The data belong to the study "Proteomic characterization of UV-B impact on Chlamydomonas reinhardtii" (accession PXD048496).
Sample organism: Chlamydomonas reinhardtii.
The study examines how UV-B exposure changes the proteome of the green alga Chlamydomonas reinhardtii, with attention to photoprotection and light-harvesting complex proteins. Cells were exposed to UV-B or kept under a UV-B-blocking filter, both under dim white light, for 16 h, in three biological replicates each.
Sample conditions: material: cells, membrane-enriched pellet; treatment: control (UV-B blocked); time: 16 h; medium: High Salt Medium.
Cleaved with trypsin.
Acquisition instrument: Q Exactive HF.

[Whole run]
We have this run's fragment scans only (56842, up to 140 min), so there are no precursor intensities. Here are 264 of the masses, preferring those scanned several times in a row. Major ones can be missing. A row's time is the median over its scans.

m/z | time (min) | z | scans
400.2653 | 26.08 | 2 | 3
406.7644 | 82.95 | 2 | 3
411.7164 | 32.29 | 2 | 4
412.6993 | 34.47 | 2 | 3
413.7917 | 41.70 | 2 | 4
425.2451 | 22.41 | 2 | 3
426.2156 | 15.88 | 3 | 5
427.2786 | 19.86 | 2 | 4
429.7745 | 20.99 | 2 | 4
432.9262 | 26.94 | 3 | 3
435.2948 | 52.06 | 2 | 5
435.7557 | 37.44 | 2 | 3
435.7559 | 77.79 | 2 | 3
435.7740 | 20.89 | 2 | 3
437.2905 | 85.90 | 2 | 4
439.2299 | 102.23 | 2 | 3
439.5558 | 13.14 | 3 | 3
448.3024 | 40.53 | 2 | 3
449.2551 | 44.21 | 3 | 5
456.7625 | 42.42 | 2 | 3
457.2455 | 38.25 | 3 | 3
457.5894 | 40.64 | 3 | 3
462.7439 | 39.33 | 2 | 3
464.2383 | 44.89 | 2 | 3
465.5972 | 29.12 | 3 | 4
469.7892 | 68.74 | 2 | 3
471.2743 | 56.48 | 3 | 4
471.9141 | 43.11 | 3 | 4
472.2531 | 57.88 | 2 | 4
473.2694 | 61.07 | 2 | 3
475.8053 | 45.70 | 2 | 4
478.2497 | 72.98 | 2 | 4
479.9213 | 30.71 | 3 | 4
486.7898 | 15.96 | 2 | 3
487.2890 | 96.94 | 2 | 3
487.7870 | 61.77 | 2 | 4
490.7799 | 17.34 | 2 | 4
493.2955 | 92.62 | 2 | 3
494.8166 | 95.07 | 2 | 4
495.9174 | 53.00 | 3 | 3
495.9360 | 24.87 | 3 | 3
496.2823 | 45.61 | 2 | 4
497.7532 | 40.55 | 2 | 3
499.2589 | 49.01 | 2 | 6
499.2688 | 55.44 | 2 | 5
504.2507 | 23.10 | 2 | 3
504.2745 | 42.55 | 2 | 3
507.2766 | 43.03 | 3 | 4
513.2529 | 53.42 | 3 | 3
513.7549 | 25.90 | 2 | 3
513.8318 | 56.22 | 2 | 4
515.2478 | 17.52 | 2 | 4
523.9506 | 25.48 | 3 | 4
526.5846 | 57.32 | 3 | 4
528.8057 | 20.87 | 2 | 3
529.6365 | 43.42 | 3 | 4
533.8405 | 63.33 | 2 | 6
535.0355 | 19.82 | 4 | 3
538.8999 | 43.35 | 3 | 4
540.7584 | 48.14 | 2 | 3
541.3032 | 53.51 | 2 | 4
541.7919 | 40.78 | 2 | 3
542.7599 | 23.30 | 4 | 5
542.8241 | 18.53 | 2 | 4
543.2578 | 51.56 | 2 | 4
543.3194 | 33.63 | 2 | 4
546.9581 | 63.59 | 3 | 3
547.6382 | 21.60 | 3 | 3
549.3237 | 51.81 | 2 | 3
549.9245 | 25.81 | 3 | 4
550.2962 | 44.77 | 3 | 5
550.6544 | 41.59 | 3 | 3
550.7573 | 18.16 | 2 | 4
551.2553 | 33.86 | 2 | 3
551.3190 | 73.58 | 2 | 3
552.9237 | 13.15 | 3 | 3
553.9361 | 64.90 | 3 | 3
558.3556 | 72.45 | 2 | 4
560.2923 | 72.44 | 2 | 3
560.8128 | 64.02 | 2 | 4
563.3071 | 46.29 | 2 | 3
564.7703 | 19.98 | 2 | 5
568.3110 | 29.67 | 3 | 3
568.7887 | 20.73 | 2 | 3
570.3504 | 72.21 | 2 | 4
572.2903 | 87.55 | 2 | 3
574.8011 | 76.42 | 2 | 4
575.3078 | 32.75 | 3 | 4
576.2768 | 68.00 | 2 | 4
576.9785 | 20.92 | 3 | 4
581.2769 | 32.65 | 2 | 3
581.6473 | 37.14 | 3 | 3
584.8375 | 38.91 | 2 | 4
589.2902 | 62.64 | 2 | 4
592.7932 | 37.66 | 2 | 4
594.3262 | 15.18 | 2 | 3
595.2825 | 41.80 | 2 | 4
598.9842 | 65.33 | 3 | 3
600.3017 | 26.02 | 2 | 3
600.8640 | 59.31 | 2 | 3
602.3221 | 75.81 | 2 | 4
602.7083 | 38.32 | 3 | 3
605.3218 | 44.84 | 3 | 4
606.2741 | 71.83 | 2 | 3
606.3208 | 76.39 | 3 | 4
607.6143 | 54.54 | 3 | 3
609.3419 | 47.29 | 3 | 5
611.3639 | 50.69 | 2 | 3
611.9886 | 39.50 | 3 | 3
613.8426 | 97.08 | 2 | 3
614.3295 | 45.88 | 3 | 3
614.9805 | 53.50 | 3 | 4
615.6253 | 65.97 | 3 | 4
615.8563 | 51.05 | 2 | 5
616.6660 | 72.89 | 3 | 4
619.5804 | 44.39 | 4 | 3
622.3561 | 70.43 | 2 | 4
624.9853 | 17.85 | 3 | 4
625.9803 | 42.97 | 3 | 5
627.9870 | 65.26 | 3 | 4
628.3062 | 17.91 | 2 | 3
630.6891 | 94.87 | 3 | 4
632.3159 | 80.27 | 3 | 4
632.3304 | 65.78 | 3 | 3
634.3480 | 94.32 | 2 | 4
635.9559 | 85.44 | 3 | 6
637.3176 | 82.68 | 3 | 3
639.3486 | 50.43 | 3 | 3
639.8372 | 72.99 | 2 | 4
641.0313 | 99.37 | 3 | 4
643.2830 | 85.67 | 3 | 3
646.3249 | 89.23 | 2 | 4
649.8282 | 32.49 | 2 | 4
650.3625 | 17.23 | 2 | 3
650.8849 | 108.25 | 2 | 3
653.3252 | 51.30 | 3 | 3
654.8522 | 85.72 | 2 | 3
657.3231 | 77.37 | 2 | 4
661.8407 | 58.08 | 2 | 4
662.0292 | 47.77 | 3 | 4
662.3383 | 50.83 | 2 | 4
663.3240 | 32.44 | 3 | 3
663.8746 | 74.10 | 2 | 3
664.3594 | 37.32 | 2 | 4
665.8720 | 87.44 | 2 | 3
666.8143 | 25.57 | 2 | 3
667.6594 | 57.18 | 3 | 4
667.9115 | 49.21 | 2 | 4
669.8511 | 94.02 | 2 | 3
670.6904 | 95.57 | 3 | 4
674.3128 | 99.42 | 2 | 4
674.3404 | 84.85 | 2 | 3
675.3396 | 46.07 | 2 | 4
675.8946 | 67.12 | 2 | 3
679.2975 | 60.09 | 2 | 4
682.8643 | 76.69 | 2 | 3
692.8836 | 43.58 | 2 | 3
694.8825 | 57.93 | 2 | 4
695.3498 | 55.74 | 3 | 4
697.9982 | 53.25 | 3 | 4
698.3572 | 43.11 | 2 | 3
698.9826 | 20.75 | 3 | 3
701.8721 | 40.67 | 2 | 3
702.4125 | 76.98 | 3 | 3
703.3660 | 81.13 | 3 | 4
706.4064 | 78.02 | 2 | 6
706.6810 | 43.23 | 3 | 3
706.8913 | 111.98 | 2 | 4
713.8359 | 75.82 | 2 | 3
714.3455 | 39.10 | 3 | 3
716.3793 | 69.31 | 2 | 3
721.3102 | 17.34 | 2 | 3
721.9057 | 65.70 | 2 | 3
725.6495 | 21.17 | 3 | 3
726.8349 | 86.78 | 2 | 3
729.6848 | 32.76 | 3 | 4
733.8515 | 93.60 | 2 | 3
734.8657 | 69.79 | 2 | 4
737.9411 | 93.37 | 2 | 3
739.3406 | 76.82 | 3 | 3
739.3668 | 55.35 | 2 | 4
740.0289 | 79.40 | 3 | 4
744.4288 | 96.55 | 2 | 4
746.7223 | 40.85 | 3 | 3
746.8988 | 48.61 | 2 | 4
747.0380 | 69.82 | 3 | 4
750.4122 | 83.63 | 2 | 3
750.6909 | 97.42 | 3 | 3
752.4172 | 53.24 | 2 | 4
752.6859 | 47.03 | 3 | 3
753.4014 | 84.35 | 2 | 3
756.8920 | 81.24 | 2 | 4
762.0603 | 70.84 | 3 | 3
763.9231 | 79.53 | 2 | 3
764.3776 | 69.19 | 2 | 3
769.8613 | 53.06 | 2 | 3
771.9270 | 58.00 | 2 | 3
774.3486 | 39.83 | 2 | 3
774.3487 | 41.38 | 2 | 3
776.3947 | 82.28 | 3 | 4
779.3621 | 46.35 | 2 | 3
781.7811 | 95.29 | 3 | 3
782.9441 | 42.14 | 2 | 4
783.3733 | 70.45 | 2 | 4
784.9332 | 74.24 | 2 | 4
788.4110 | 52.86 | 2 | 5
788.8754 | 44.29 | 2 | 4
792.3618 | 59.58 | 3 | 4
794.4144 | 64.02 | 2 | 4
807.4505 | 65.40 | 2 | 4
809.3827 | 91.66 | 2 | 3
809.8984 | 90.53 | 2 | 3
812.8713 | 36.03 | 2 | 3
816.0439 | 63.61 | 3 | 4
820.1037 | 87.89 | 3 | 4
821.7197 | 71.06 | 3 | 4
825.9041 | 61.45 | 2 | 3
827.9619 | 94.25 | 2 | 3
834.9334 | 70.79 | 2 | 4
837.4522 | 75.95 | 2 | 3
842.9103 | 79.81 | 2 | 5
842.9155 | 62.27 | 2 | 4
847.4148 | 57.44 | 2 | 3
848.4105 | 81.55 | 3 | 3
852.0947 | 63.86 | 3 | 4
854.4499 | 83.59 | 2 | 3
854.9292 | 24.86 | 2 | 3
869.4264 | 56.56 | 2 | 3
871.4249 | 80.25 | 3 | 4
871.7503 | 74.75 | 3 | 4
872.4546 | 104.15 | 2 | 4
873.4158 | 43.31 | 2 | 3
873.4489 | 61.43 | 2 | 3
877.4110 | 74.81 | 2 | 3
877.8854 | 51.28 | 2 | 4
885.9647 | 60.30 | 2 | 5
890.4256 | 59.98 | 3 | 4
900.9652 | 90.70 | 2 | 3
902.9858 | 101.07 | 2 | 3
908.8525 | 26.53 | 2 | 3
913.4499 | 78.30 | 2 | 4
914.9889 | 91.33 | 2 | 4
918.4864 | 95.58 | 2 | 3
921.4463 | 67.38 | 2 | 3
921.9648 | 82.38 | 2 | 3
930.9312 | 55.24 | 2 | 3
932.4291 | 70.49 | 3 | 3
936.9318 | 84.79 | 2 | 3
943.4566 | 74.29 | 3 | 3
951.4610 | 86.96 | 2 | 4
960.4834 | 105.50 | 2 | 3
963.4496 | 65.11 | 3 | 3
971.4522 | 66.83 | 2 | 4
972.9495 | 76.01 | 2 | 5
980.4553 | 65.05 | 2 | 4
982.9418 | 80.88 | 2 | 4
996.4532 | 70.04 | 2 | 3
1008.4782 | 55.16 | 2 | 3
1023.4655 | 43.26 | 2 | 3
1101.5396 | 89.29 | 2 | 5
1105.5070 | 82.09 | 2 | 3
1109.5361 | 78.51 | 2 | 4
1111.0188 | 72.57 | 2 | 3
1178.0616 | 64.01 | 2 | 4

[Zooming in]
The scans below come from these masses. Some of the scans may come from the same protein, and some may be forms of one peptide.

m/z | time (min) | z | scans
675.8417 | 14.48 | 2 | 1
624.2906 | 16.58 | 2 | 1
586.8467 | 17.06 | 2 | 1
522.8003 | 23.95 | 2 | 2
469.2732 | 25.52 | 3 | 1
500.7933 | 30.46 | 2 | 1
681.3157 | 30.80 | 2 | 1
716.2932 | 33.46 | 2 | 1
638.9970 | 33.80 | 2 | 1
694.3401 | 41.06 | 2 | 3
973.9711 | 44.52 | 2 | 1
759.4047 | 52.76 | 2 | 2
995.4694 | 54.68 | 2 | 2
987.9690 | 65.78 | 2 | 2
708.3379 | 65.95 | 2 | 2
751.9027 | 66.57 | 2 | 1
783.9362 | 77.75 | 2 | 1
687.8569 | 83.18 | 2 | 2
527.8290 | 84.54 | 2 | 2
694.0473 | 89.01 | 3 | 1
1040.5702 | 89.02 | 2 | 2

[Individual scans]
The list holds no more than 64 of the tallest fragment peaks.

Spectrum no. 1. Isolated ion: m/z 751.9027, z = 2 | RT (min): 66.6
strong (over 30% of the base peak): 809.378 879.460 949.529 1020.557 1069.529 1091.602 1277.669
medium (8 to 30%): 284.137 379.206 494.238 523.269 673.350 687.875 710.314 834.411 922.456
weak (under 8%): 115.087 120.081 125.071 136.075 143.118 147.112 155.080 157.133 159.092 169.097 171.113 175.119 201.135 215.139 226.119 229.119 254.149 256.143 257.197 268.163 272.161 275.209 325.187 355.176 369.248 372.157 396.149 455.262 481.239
Assigned peaks: 147.112 y(1) +K | 275.209 y(2) +K | 949.529 y(8) | 1020.557 y(9) +A | 1091.602 y(10) +A | 1277.669 y(11) +W | 687.875 y(12)²⁺ +P | 226.119 b(3) +GAP | 257.197 y(2)-H2O | 169.097 int(AP) | 256.143 int(PW-CO) | 284.137 int(PW) | 355.176 int(APW) | 120.081 F immonium | 159.092 W immonium
Best candidate: GAPWAAAFLEDVKK
Certainty: 99%
Protein: Uncharacterized protein (CHLRE_13g581600v5, A8HTX7)
Probably mixed in: ALTM[+15.9949]FLVTDDGFR (2+, m/z 751.37): 175.119 y(1) | 379.206 y(3) | 809.378 y(7) | 922.456 y(8) | 1069.529 y(9)

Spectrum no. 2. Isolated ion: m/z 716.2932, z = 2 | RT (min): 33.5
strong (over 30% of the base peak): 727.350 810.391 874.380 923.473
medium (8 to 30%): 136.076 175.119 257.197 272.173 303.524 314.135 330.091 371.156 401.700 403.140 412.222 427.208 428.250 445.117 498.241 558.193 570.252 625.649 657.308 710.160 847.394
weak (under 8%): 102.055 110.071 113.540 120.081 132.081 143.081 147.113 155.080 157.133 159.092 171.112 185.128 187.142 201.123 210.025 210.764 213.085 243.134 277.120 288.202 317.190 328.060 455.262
Assigned peaks: 175.119 y(1) +R | 427.208 y(3) +HD | 498.241 y(4) +A | 727.350 y(6) +TQ | 874.380 y(7) +M[+15.9949] | 330.091 b(2) +C[+39.9949]W | 445.117 b(3) +D | 558.193 b(4) +I | 923.473 y(8)-CH4SO | 110.071 H immonium | 159.092 W immonium
Best candidate: C[+39.9949]WDIM[+15.9949]TQAHDR
Certainty: 75%
Protein: ATP-dependent RNA helicase (CHLRE_16g661900v5, A0A2K3CTK9), if the peptide is right

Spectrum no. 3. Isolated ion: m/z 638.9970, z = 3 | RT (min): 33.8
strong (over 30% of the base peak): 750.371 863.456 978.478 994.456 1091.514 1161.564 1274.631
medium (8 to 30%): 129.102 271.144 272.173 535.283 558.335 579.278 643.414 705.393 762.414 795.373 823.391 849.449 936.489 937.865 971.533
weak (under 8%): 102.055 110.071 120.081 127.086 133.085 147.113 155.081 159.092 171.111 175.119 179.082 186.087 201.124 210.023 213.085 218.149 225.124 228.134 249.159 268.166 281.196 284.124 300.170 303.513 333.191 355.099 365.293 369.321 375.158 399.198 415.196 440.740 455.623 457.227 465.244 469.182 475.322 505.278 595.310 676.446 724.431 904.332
Assigned peaks: 175.119 y(1) +R | 558.335 y(6) | 849.449 y(9) +SGF | 936.489 y(10) +S | 228.134 b(3) +GVA | 795.373 b(9) | 129.102 a(2) | 110.071 H immonium | 120.081 F immonium
Best candidate: GVAGHSSAQLASSGFGGVLGR
Certainty: 90%
Protein: ATP-dependent RNA helicase (CHLRE_16g661900v5, A0A2K3CTK9)
Probably mixed in: LWDLNTGTTTR (2+, m/z 639.33): 300.170 b(2) | 415.196 b(3) | 535.283 y(5) | 750.371 y(7) | 863.456 y(8) | 978.478 y(9)

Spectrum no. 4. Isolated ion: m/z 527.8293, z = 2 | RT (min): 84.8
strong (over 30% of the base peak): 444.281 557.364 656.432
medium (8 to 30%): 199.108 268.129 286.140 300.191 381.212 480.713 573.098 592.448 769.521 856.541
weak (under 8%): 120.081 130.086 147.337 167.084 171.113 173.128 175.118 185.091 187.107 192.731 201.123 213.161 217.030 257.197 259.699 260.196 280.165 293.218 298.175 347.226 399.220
Assigned peaks: 260.196 y(2) +LK | 347.226 y(3) +S | 444.281 y(4) +P | 557.364 y(5) +L | 656.432 y(6) +V | 769.521 y(7) +L | 856.541 y(8) +S | 199.108 b(2) +[+27.9949]-AV | 286.140 b(3) +S | 399.220 b(4) +L | 130.086 y(1)-NH3 | 268.129 b(3)-H2O | 381.212 b(4)-H2O | 171.113 a(2) | 173.128 int(SL-CO) | 185.091 int(PS) | 187.107 int(VS) | 201.123 int(SL) | 213.161 int(LV) | 280.165 int(LPS-H2O) | 298.175 int(LPS) | 300.191 int(VSL)
Best candidate: [+27.9949]-AVSLVLPSLK
Certainty: 90%
Protein: Glyceraldehyde-3-phosphate dehydrogenase A, chloroplastic (GAPA, P50362)

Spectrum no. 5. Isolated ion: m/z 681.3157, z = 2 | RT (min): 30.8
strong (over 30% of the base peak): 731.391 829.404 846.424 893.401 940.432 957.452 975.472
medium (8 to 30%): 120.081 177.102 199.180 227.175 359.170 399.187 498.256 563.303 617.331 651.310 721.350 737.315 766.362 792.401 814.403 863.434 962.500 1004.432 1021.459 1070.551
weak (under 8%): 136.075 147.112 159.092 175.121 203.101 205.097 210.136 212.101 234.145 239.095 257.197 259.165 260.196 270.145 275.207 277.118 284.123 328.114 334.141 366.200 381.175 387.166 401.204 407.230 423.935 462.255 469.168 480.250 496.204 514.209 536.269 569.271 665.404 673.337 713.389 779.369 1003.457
Assigned peaks: 147.112 y(1) +K | 234.145 y(2) +S | 462.255 y(4) +EV | 563.303 y(5) +T | 731.391 y(7) +PA | 366.200 y(7)²⁺ | 846.424 y(8) +D | 387.166 b(4) | 713.389 y(7)-H2O | 957.452 y(9)-H2O | 212.101 a(3) | 359.170 a(4) | 177.102 int(GF-CO) | 205.097 int(GF) | 270.145 int(PAT) | 277.118 int(FE) | 284.123 int(DPA) | 334.141 int(GFE) | 399.187 int(PATE) | 401.204 int(ATEV) | 498.256 int(PATEV) | 120.081 F immonium
Best candidate: [-17.0265]-QAGFEDPATEVSK
Certainty: 99%
Protein: Uncharacterized protein (CHLRE_13g581600v5, A8HTX7)

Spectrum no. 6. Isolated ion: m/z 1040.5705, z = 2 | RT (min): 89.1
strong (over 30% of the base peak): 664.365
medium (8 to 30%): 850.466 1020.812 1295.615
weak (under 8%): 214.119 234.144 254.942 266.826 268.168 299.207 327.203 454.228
Assigned peaks: 234.144 y(2) +SK | 454.228 y(4) +GY | 664.365 y(6) +PL | 850.466 y(8) +SV | 214.119 b(3) +AAA | 327.203 b(4) +I | 299.207 a(4) | 268.168 int(PLG)
Best candidate: AAAIVEYGLQTISVPLGYSK
Certainty: 90%
Protein: Uncharacterized protein (CHLRE_13g581600v5, A8HTX7)

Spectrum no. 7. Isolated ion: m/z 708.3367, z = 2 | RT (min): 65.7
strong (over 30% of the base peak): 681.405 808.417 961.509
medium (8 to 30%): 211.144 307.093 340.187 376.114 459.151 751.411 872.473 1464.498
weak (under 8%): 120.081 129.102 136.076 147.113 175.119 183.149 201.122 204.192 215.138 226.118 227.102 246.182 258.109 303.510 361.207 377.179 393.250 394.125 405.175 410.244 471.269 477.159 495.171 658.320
Assigned peaks: 147.113 y(1) +K | 246.182 y(2) +V | 361.207 y(3) +D | 751.411 y(7) | 808.417 y(8) +G | 307.093 b(2) +[+27.9949]-YD | 394.125 b(3) +S | 495.171 b(4) +T | 129.102 y(1)-H2O | 376.114 b(3)-H2O | 477.159 b(4)-H2O | 258.109 int(AAD) | 377.179 int(GTFA) | 405.175 int(FAAD) | 120.081 F immonium | 136.076 Y immonium
Best candidate: [+27.9949]-YDSTLGTFAADVK
Certainty: 90%
Protein: Glyceraldehyde-3-phosphate dehydrogenase A, chloroplastic (GAPA, P50362)

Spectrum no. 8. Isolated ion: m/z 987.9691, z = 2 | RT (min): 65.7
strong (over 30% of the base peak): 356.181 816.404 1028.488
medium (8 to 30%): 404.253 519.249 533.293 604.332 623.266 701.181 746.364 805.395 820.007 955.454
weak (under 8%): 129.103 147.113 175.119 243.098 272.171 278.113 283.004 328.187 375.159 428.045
Assigned peaks: 147.113 y(1) +K | 404.253 y(4) +ASV | 533.293 y(5) +E | 604.332 y(6) +A | 816.404 y(8) +PD | 1028.488 y(10) +PD | 243.098 b(2) +[+27.9949]-DV | 356.181 b(3) +L | 519.249 b(4) +Y | 746.364 b(6) +NL | 129.103 y(1)-H2O | 328.187 a(3) | 278.113 int(YN)
Best candidate: [+27.9949]-DVLYNLSNPDPDAEASVK
Certainty: 90%
Protein: Uncharacterized protein (CHLRE_13g581600v5, A8HTX7)

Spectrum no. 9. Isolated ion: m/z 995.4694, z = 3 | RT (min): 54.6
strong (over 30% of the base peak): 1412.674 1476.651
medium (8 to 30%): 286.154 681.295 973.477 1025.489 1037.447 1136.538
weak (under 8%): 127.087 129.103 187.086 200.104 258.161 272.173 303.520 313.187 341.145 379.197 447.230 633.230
Assigned peaks: -
Best candidate: unidentified

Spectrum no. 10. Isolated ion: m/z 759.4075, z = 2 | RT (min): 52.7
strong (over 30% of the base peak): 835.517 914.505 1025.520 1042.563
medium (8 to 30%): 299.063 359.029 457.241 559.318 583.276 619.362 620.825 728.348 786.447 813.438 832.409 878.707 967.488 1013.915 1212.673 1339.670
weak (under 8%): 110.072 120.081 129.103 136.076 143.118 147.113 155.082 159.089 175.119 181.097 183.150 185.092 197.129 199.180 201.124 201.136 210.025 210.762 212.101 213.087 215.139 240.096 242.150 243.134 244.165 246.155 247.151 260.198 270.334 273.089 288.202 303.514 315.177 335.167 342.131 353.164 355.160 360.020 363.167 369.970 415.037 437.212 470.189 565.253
Assigned peaks: 175.119 y(1) +R | 559.318 y(5) | 786.447 y(7) +NL | 914.505 y(9) +GA | 1042.563 y(10) +Q | 1212.673 y(12) +GI | 363.167 b(4) | 185.092 int(PS) | 201.124 int(SL) | 242.150 int(IQ) | 120.081 F immonium
Best candidate: ASFGIQGANLPSLSR
Certainty: 99%
Protein: Uncharacterized protein (CHLRE_09g389356v5, A0A2K3DE14)

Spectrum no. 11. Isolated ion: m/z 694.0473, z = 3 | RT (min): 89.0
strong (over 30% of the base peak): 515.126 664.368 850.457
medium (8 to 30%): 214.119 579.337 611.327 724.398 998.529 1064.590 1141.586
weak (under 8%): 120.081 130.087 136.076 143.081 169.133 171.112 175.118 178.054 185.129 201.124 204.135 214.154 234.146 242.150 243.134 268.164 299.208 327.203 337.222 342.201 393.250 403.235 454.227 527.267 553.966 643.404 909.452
The same neutral mass as scan 6, at another charge and at about the same time. Recurring here: that scan's b(3), b(4), y(2), y(4), y(6) and y(8).
Assigned peaks: 234.146 y(2) +SK | 454.227 y(4) +GY | 664.368 y(6) +PL | 850.457 y(8) +SV | 1064.590 y(10) +TI | 143.081 b(2) +AA | 214.119 b(3) +A | 327.203 b(4) +I | 130.087 y(1)-NH3 | 998.529 b(10)-H2O | 299.208 a(4) | 171.112 int(GL) | 185.129 int(AI) | 201.124 int(IS) | 214.154 int(LQ-CO) | 242.150 int(LQ) | 268.164 int(PLG) | 342.201 int(IVE) | 136.076 Y immonium
Best candidate: AAAIVEYGLQTISVPLGYSK
Certainty: 90%
Protein: Uncharacterized protein (CHLRE_13g581600v5, A8HTX7)

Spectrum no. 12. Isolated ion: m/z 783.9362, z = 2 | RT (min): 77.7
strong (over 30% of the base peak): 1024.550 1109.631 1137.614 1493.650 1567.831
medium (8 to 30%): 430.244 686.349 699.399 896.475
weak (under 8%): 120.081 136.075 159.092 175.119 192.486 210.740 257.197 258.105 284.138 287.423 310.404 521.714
Assigned peaks: 430.244 y(3) +PWK | 686.349 b(6) | 896.475 b(8) +PL | 1024.550 b(9) +Q | 1137.614 b(10) +L | 1109.631 a(10) | 284.138 int(PW) | 159.092 W immonium
Best candidate: [+27.9949]-IVSSRDPLQLPWK
Certainty: 40%
Protein: Glyceraldehyde-3-phosphate dehydrogenase A, chloroplastic (GAPA, P50362), if the peptide is right

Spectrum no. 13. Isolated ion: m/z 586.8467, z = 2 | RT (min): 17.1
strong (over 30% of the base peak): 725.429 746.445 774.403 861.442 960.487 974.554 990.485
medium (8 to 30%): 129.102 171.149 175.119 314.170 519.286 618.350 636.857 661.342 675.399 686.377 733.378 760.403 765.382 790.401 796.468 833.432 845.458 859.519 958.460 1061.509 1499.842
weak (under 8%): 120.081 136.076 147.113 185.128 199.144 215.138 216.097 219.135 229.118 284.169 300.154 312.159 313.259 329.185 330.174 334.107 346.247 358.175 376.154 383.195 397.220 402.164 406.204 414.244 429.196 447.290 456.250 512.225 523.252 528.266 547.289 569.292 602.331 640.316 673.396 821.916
Assigned peaks: 147.113 y(1) +K | 346.247 y(3) +AK | 447.290 y(4) +T | 675.399 y(6) +EV | 746.445 y(7) +A | 859.519 y(8) +L | 974.554 y(9) +D | 199.144 b(2) +VV | 314.170 b(3) +D | 129.102 y(1)-H2O | 171.149 a(2) | 300.154 int(DLA) | 429.196 int(DLAE)
Best candidate: VVDLAEVTAKK
Certainty: 99%
Protein: Glyceraldehyde-3-phosphate dehydrogenase A, chloroplastic (GAPA, P50362)

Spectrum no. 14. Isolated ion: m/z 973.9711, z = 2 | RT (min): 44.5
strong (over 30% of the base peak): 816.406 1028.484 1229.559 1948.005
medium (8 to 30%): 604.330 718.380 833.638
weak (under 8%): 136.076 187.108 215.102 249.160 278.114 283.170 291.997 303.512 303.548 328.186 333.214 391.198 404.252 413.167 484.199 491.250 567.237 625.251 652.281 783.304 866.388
Relative to scan 8, this peptide measures about 28.00 Da lighter. Recurring here: that scan's y(4), y(6), y(8) and y(10). Shifted by that mass: that scan's b(2) to 215.102, b(3) to 328.186, b(4) to 491.250, b(6) to 718.380.
Assigned peaks: 333.214 y(3) +SVK | 404.252 y(4) +A | 604.330 y(6) +AE | 816.406 y(8) +PD | 1028.484 y(10) +PD | 1229.559 y(12) +SN | 215.102 b(2) +DV | 328.186 b(3) +L | 491.250 b(4) +Y | 718.380 b(6) +NL | 187.108 a(2) | 278.114 int(YN) | 391.198 int(LYN) | 413.167 int(PDAE) | 136.076 Y immonium
Best candidate: DVLYNLSNPDPDAEASVK
Certainty: 99%
Protein: Uncharacterized protein (CHLRE_13g581600v5, A8HTX7)

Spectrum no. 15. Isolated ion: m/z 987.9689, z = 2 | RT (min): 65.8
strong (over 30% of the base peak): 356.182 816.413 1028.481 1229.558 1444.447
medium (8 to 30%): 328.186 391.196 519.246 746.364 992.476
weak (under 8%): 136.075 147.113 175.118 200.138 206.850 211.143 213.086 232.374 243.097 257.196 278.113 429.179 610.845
Assigned peaks: 147.113 y(1) +K | 816.413 y(8) | 1028.481 y(10) +PD | 1229.558 y(12) +SN | 243.097 b(2) +[+27.9949]-DV | 356.182 b(3) +L | 519.246 b(4) +Y | 746.364 b(6) +NL | 328.186 a(3) | 213.086 int(PD) | 278.113 int(YN) | 391.196 int(LYN) | 136.075 Y immonium
Best candidate: [+27.9949]-DVLYNLSNPDPDAEASVK
Certainty: 40%
Protein: Uncharacterized protein (CHLRE_13g581600v5, A8HTX7), if the peptide is right

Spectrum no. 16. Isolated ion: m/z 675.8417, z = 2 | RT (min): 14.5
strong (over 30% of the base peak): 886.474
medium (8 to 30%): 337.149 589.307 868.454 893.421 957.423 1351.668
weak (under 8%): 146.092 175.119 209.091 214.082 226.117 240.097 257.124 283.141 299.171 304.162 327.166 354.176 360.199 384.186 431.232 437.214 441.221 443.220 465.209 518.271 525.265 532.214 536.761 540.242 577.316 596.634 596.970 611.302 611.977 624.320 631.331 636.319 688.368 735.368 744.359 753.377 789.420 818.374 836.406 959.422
Assigned peaks: 175.119 y(1) +R | 360.199 y(4) +AGG | 431.232 y(5) +A | 518.271 y(6) +S | 589.307 y(7) +A | 688.368 y(8) +V | 789.420 y(9) +T | 886.474 y(10) +P | 209.091 b(2) +[-17.0265]-QP | 337.149 b(3) +Q | 465.209 b(4) +Q | 868.454 y(10)-H2O | 744.359 b(7)-H2O | 437.214 a(4) | 226.117 int(PQ) | 257.124 int(QQ) | 327.166 int(QPT) | 354.176 int(PQQ)
Best candidate: [-17.0265]-QPQQPTVASAAGGR
Certainty: 99%
Protein: ATP-dependent RNA helicase (CHLRE_16g661900v5, A0A2K3CTK9)

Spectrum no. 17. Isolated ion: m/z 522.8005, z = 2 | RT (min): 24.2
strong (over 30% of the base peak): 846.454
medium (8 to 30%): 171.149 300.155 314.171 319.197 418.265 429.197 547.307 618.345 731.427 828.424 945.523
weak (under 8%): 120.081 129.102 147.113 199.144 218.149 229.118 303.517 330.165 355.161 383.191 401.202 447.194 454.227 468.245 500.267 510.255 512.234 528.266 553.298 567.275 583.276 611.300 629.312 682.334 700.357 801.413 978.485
Compared with scan 13, the neutral mass is about 128.09 Da lighter. Recurring here: that scan's b(2), b(3) and y(1). Shifted by that mass: scan 13's y(3) to 218.149 (y(2) here), y(4) to 319.197 (y(3) here), y(6) to 547.307 (y(5) here), y(7) to 618.345 (y(6) here), y(8) to 731.427 (y(7) here).
Assigned peaks: 147.113 y(1) +K | 218.149 y(2) +A | 319.197 y(3) +T | 418.265 y(4) +V | 547.307 y(5) +E | 618.345 y(6) +A | 731.427 y(7) +L | 846.454 y(8) +D | 945.523 y(9) +V | 199.144 b(2) +VV | 314.171 b(3) +D | 129.102 y(1)-H2O | 171.149 a(2) | 229.118 int(DL) | 300.155 int(DLA) | 330.165 int(EVT) | 401.202 int(AEVT) | 429.197 int(DLAE)
Best candidate: VVDLAEVTAK
Certainty: 99%
Protein: Glyceraldehyde-3-phosphate dehydrogenase A, chloroplastic (GAPA, P50362)

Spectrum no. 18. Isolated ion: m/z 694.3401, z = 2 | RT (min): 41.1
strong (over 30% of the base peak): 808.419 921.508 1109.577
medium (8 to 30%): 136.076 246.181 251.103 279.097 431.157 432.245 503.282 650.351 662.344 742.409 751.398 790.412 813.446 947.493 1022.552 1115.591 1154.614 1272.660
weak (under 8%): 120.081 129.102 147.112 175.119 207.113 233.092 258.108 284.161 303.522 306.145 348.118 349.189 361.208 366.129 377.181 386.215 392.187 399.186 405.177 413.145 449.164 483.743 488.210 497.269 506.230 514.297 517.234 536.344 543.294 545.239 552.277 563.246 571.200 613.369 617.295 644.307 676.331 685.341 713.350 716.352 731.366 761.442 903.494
Relative to scan 7, the neutral mass is about 27.99 Da lighter. Shared peaks include scan 7's y(1), y(2), y(3), y(7) and y(8). Shifted by that mass: scan 7's b(2) to 279.097, b(3) to 366.129.
Assigned peaks: 147.112 y(1) +K | 246.181 y(2) +V | 361.208 y(3) +D | 432.245 y(4) +A | 503.282 y(5) +A | 650.351 y(6) +F | 751.398 y(7) +T | 808.419 y(8) +G | 921.508 y(9) +L | 1022.552 y(10) +T | 1109.577 y(11) +S | 279.097 b(2) +YD | 366.129 b(3) +S | 129.102 y(1)-H2O | 790.412 y(8)-H2O | 903.494 y(9)-H2O | 348.118 b(3)-H2O | 449.164 b(4)-H2O | 251.103 a(2) | 685.341 precursor-H2O²⁺ | 258.108 int(AAD) | 306.145 int(GTF) | 377.181 int(GTFA) | 405.177 int(FAAD) | 120.081 F immonium | 136.076 Y immonium
Best candidate: YDSTLGTFAADVK
Certainty: 99%
Protein: Glyceraldehyde-3-phosphate dehydrogenase A, chloroplastic (GAPA, P50362)

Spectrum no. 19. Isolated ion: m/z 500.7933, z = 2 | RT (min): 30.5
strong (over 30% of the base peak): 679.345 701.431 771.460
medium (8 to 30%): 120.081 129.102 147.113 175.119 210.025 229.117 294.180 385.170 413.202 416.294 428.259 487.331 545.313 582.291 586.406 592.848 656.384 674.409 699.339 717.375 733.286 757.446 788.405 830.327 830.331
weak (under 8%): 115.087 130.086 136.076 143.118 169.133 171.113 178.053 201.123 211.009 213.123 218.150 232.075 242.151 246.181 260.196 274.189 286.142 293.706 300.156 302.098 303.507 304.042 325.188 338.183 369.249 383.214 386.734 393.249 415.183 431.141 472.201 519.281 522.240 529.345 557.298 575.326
Assigned peaks: 175.119 y(1) +R | 416.294 y(3) +LK | 487.331 y(4) +A | 586.406 y(5) +V | 293.706 y(5)²⁺ | 701.431 y(6) +D | 386.734 y(7)²⁺ +A | 229.117 b(2) +[+27.9949]-SL | 300.156 b(3) +A | 415.183 b(4) +D | 201.123 a(2) | 286.142 int(ADV)
Best candidate: [+27.9949]-SLADVALKR
Certainty: 85%
Protein: ATP-dependent RNA helicase (CHLRE_16g661900v5, A0A2K3CTK9)

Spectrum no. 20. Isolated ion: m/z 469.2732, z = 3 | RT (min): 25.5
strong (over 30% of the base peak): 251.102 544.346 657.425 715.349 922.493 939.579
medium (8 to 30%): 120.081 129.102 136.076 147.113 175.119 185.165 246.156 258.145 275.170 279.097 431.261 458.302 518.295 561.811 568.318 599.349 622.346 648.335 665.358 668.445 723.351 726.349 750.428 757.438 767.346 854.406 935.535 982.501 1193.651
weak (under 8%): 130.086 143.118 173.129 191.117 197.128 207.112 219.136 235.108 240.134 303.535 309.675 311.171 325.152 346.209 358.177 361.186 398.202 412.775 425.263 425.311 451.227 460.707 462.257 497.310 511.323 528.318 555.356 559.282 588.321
Assigned peaks: 147.113 y(1) +K | 275.170 y(3) +GA | 346.209 y(4) +A | 622.346 y(6) +YL | 922.493 y(9) +GDK | 518.295 y(10)²⁺ +I | 561.811 y(11)²⁺ +S | 1193.651 y(12) +A | 129.102 y(1)-H2O | 130.086 y(1)-NH3 | 258.145 y(3)-NH3 | 588.321 y(12)-H2O²⁺ | 185.165 a(2) | 136.076 Y immonium
Best candidate: LVASIGDKYLAGAK
Certainty: 99%
Protein: Uncharacterized protein (CHLRE_16g670973v5, A8JBE2)

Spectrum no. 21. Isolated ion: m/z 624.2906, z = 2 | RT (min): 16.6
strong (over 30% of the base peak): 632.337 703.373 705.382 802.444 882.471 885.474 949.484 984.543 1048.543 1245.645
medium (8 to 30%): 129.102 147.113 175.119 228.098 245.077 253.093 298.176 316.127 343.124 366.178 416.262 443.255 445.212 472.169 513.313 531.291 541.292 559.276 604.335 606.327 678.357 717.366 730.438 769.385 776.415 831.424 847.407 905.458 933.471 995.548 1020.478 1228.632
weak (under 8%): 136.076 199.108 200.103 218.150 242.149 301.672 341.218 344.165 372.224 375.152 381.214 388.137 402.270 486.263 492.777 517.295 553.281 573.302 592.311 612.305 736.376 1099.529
Assigned peaks: 147.113 y(1) +K | 218.150 y(2) +A | 402.270 y(4) +AL | 517.295 y(5) +D | 604.335 y(6) +S | 705.382 y(7) +T | 776.415 y(8) +A | 905.458 y(9) +E | 1020.478 y(10) +D | 228.098 b(3) +[+27.9949]-GAA | 343.124 b(4) +D | 472.169 b(5) +E | 129.102 y(1)-H2O | 200.103 a(3)
Best candidate: [+27.9949]-GAADEATSDALAK
Certainty: 80%
Protein: Uncharacterized protein (CHLRE_13g581600v5, A8HTX7), if the peptide is right

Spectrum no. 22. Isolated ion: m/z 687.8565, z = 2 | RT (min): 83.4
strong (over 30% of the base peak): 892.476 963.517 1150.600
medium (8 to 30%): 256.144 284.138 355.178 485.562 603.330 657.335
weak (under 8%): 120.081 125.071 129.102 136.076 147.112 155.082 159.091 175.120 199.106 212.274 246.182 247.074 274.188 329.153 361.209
Compared with scan 1, the neutral mass is about 128.09 Da lighter. Shared peaks include scan 1's y(1). Shifted by that mass: scan 1's y(9) to 892.476 (y(8) here), y(10) to 963.517 (y(9) here).
Assigned peaks: 147.112 y(1) +K | 246.182 y(2) +V | 361.209 y(3) +D | 603.330 y(5) +LE | 892.476 y(8) +AAF | 963.517 y(9) +A | 129.102 y(1)-H2O | 256.144 int(PW-CO) | 284.138 int(PW) | 355.178 int(APW) | 120.081 F immonium | 159.091 W immonium
Best candidate: GAPWAAAFLEDVK
Certainty: 99%
Protein: Uncharacterized protein (CHLRE_13g581600v5, A8HTX7)

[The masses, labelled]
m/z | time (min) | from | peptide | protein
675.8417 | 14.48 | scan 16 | [-17.0265]-QPQQPTVASAAGGR | ATP-dependent RNA helicase (A0A2K3CTK9)
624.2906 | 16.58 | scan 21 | [+27.9949]-GAADEATSDALAK (uncertain) | Uncharacterized protein (A8HTX7), if the peptide is right
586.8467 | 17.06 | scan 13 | VVDLAEVTAKK | GAPA
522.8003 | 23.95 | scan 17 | VVDLAEVTAK | GAPA
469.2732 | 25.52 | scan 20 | LVASIGDKYLAGAK | Uncharacterized protein (A8JBE2)
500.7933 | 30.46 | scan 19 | [+27.9949]-SLADVALKR | ATP-dependent RNA helicase (A0A2K3CTK9)
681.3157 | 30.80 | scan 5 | [-17.0265]-QAGFEDPATEVSK | Uncharacterized protein (A8HTX7)
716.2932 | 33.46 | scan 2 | C[+39.9949]WDIM[+15.9949]TQAHDR (uncertain) | ATP-dependent RNA helicase (A0A2K3CTK9), if the peptide is right
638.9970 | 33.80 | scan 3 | GVAGHSSAQLASSGFGGVLGR | ATP-dependent RNA helicase (A0A2K3CTK9)
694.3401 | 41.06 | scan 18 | YDSTLGTFAADVK | GAPA
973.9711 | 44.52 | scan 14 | DVLYNLSNPDPDAEASVK | Uncharacterized protein (A8HTX7)
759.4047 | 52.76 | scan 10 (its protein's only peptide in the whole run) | ASFGIQGANLPSLSR | Uncharacterized protein (A0A2K3DE14) (rests on one peptide)
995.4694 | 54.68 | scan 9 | not assigned | -
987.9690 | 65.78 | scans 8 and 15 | [+27.9949]-DVLYNLSNPDPDAEASVK | Uncharacterized protein (A8HTX7)
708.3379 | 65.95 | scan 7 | [+27.9949]-YDSTLGTFAADVK | GAPA
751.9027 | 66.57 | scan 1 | GAPWAAAFLEDVKK | Uncharacterized protein (A8HTX7)
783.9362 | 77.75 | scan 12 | [+27.9949]-IVSSRDPLQLPWK (only a guess) | GAPA, if the peptide is right
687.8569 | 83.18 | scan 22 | GAPWAAAFLEDVK | Uncharacterized protein (A8HTX7)
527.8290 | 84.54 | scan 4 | [+27.9949]-AVSLVLPSLK | GAPA
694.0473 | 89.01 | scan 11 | AAAIVEYGLQTISVPLGYSK | Uncharacterized protein (A8HTX7)
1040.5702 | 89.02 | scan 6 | AAAIVEYGLQTISVPLGYSK | Uncharacterized protein (A8HTX7)

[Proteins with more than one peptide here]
- Scans 1, 5, 6, 8, 11, 14 and 22: 5 peptides of Uncharacterized protein (CHLRE_13g581600v5, A8HTX7). These scans cover residues 38-55, 88-107, 126-138 and 292-305 of its 325 residues. Scans 15 and 21 may belong here too.
- Scans 3, 16 and 19: 3 peptides of ATP-dependent RNA helicase (CHLRE_16g661900v5, A0A2K3CTK9). These scans cover residues 270-278, 649-662 and 1271-1291 of its 1447 residues. Scan 2 may belong here too.
- Scans 4, 7, 13, 17 and 18: 4 peptides of Glyceraldehyde-3-phosphate dehydrogenase A, chloroplastic (GAPA, P50362). These scans cover residues 84-96, 253-262 and 361-371 of its 374 residues. Scan 12 may belong here too.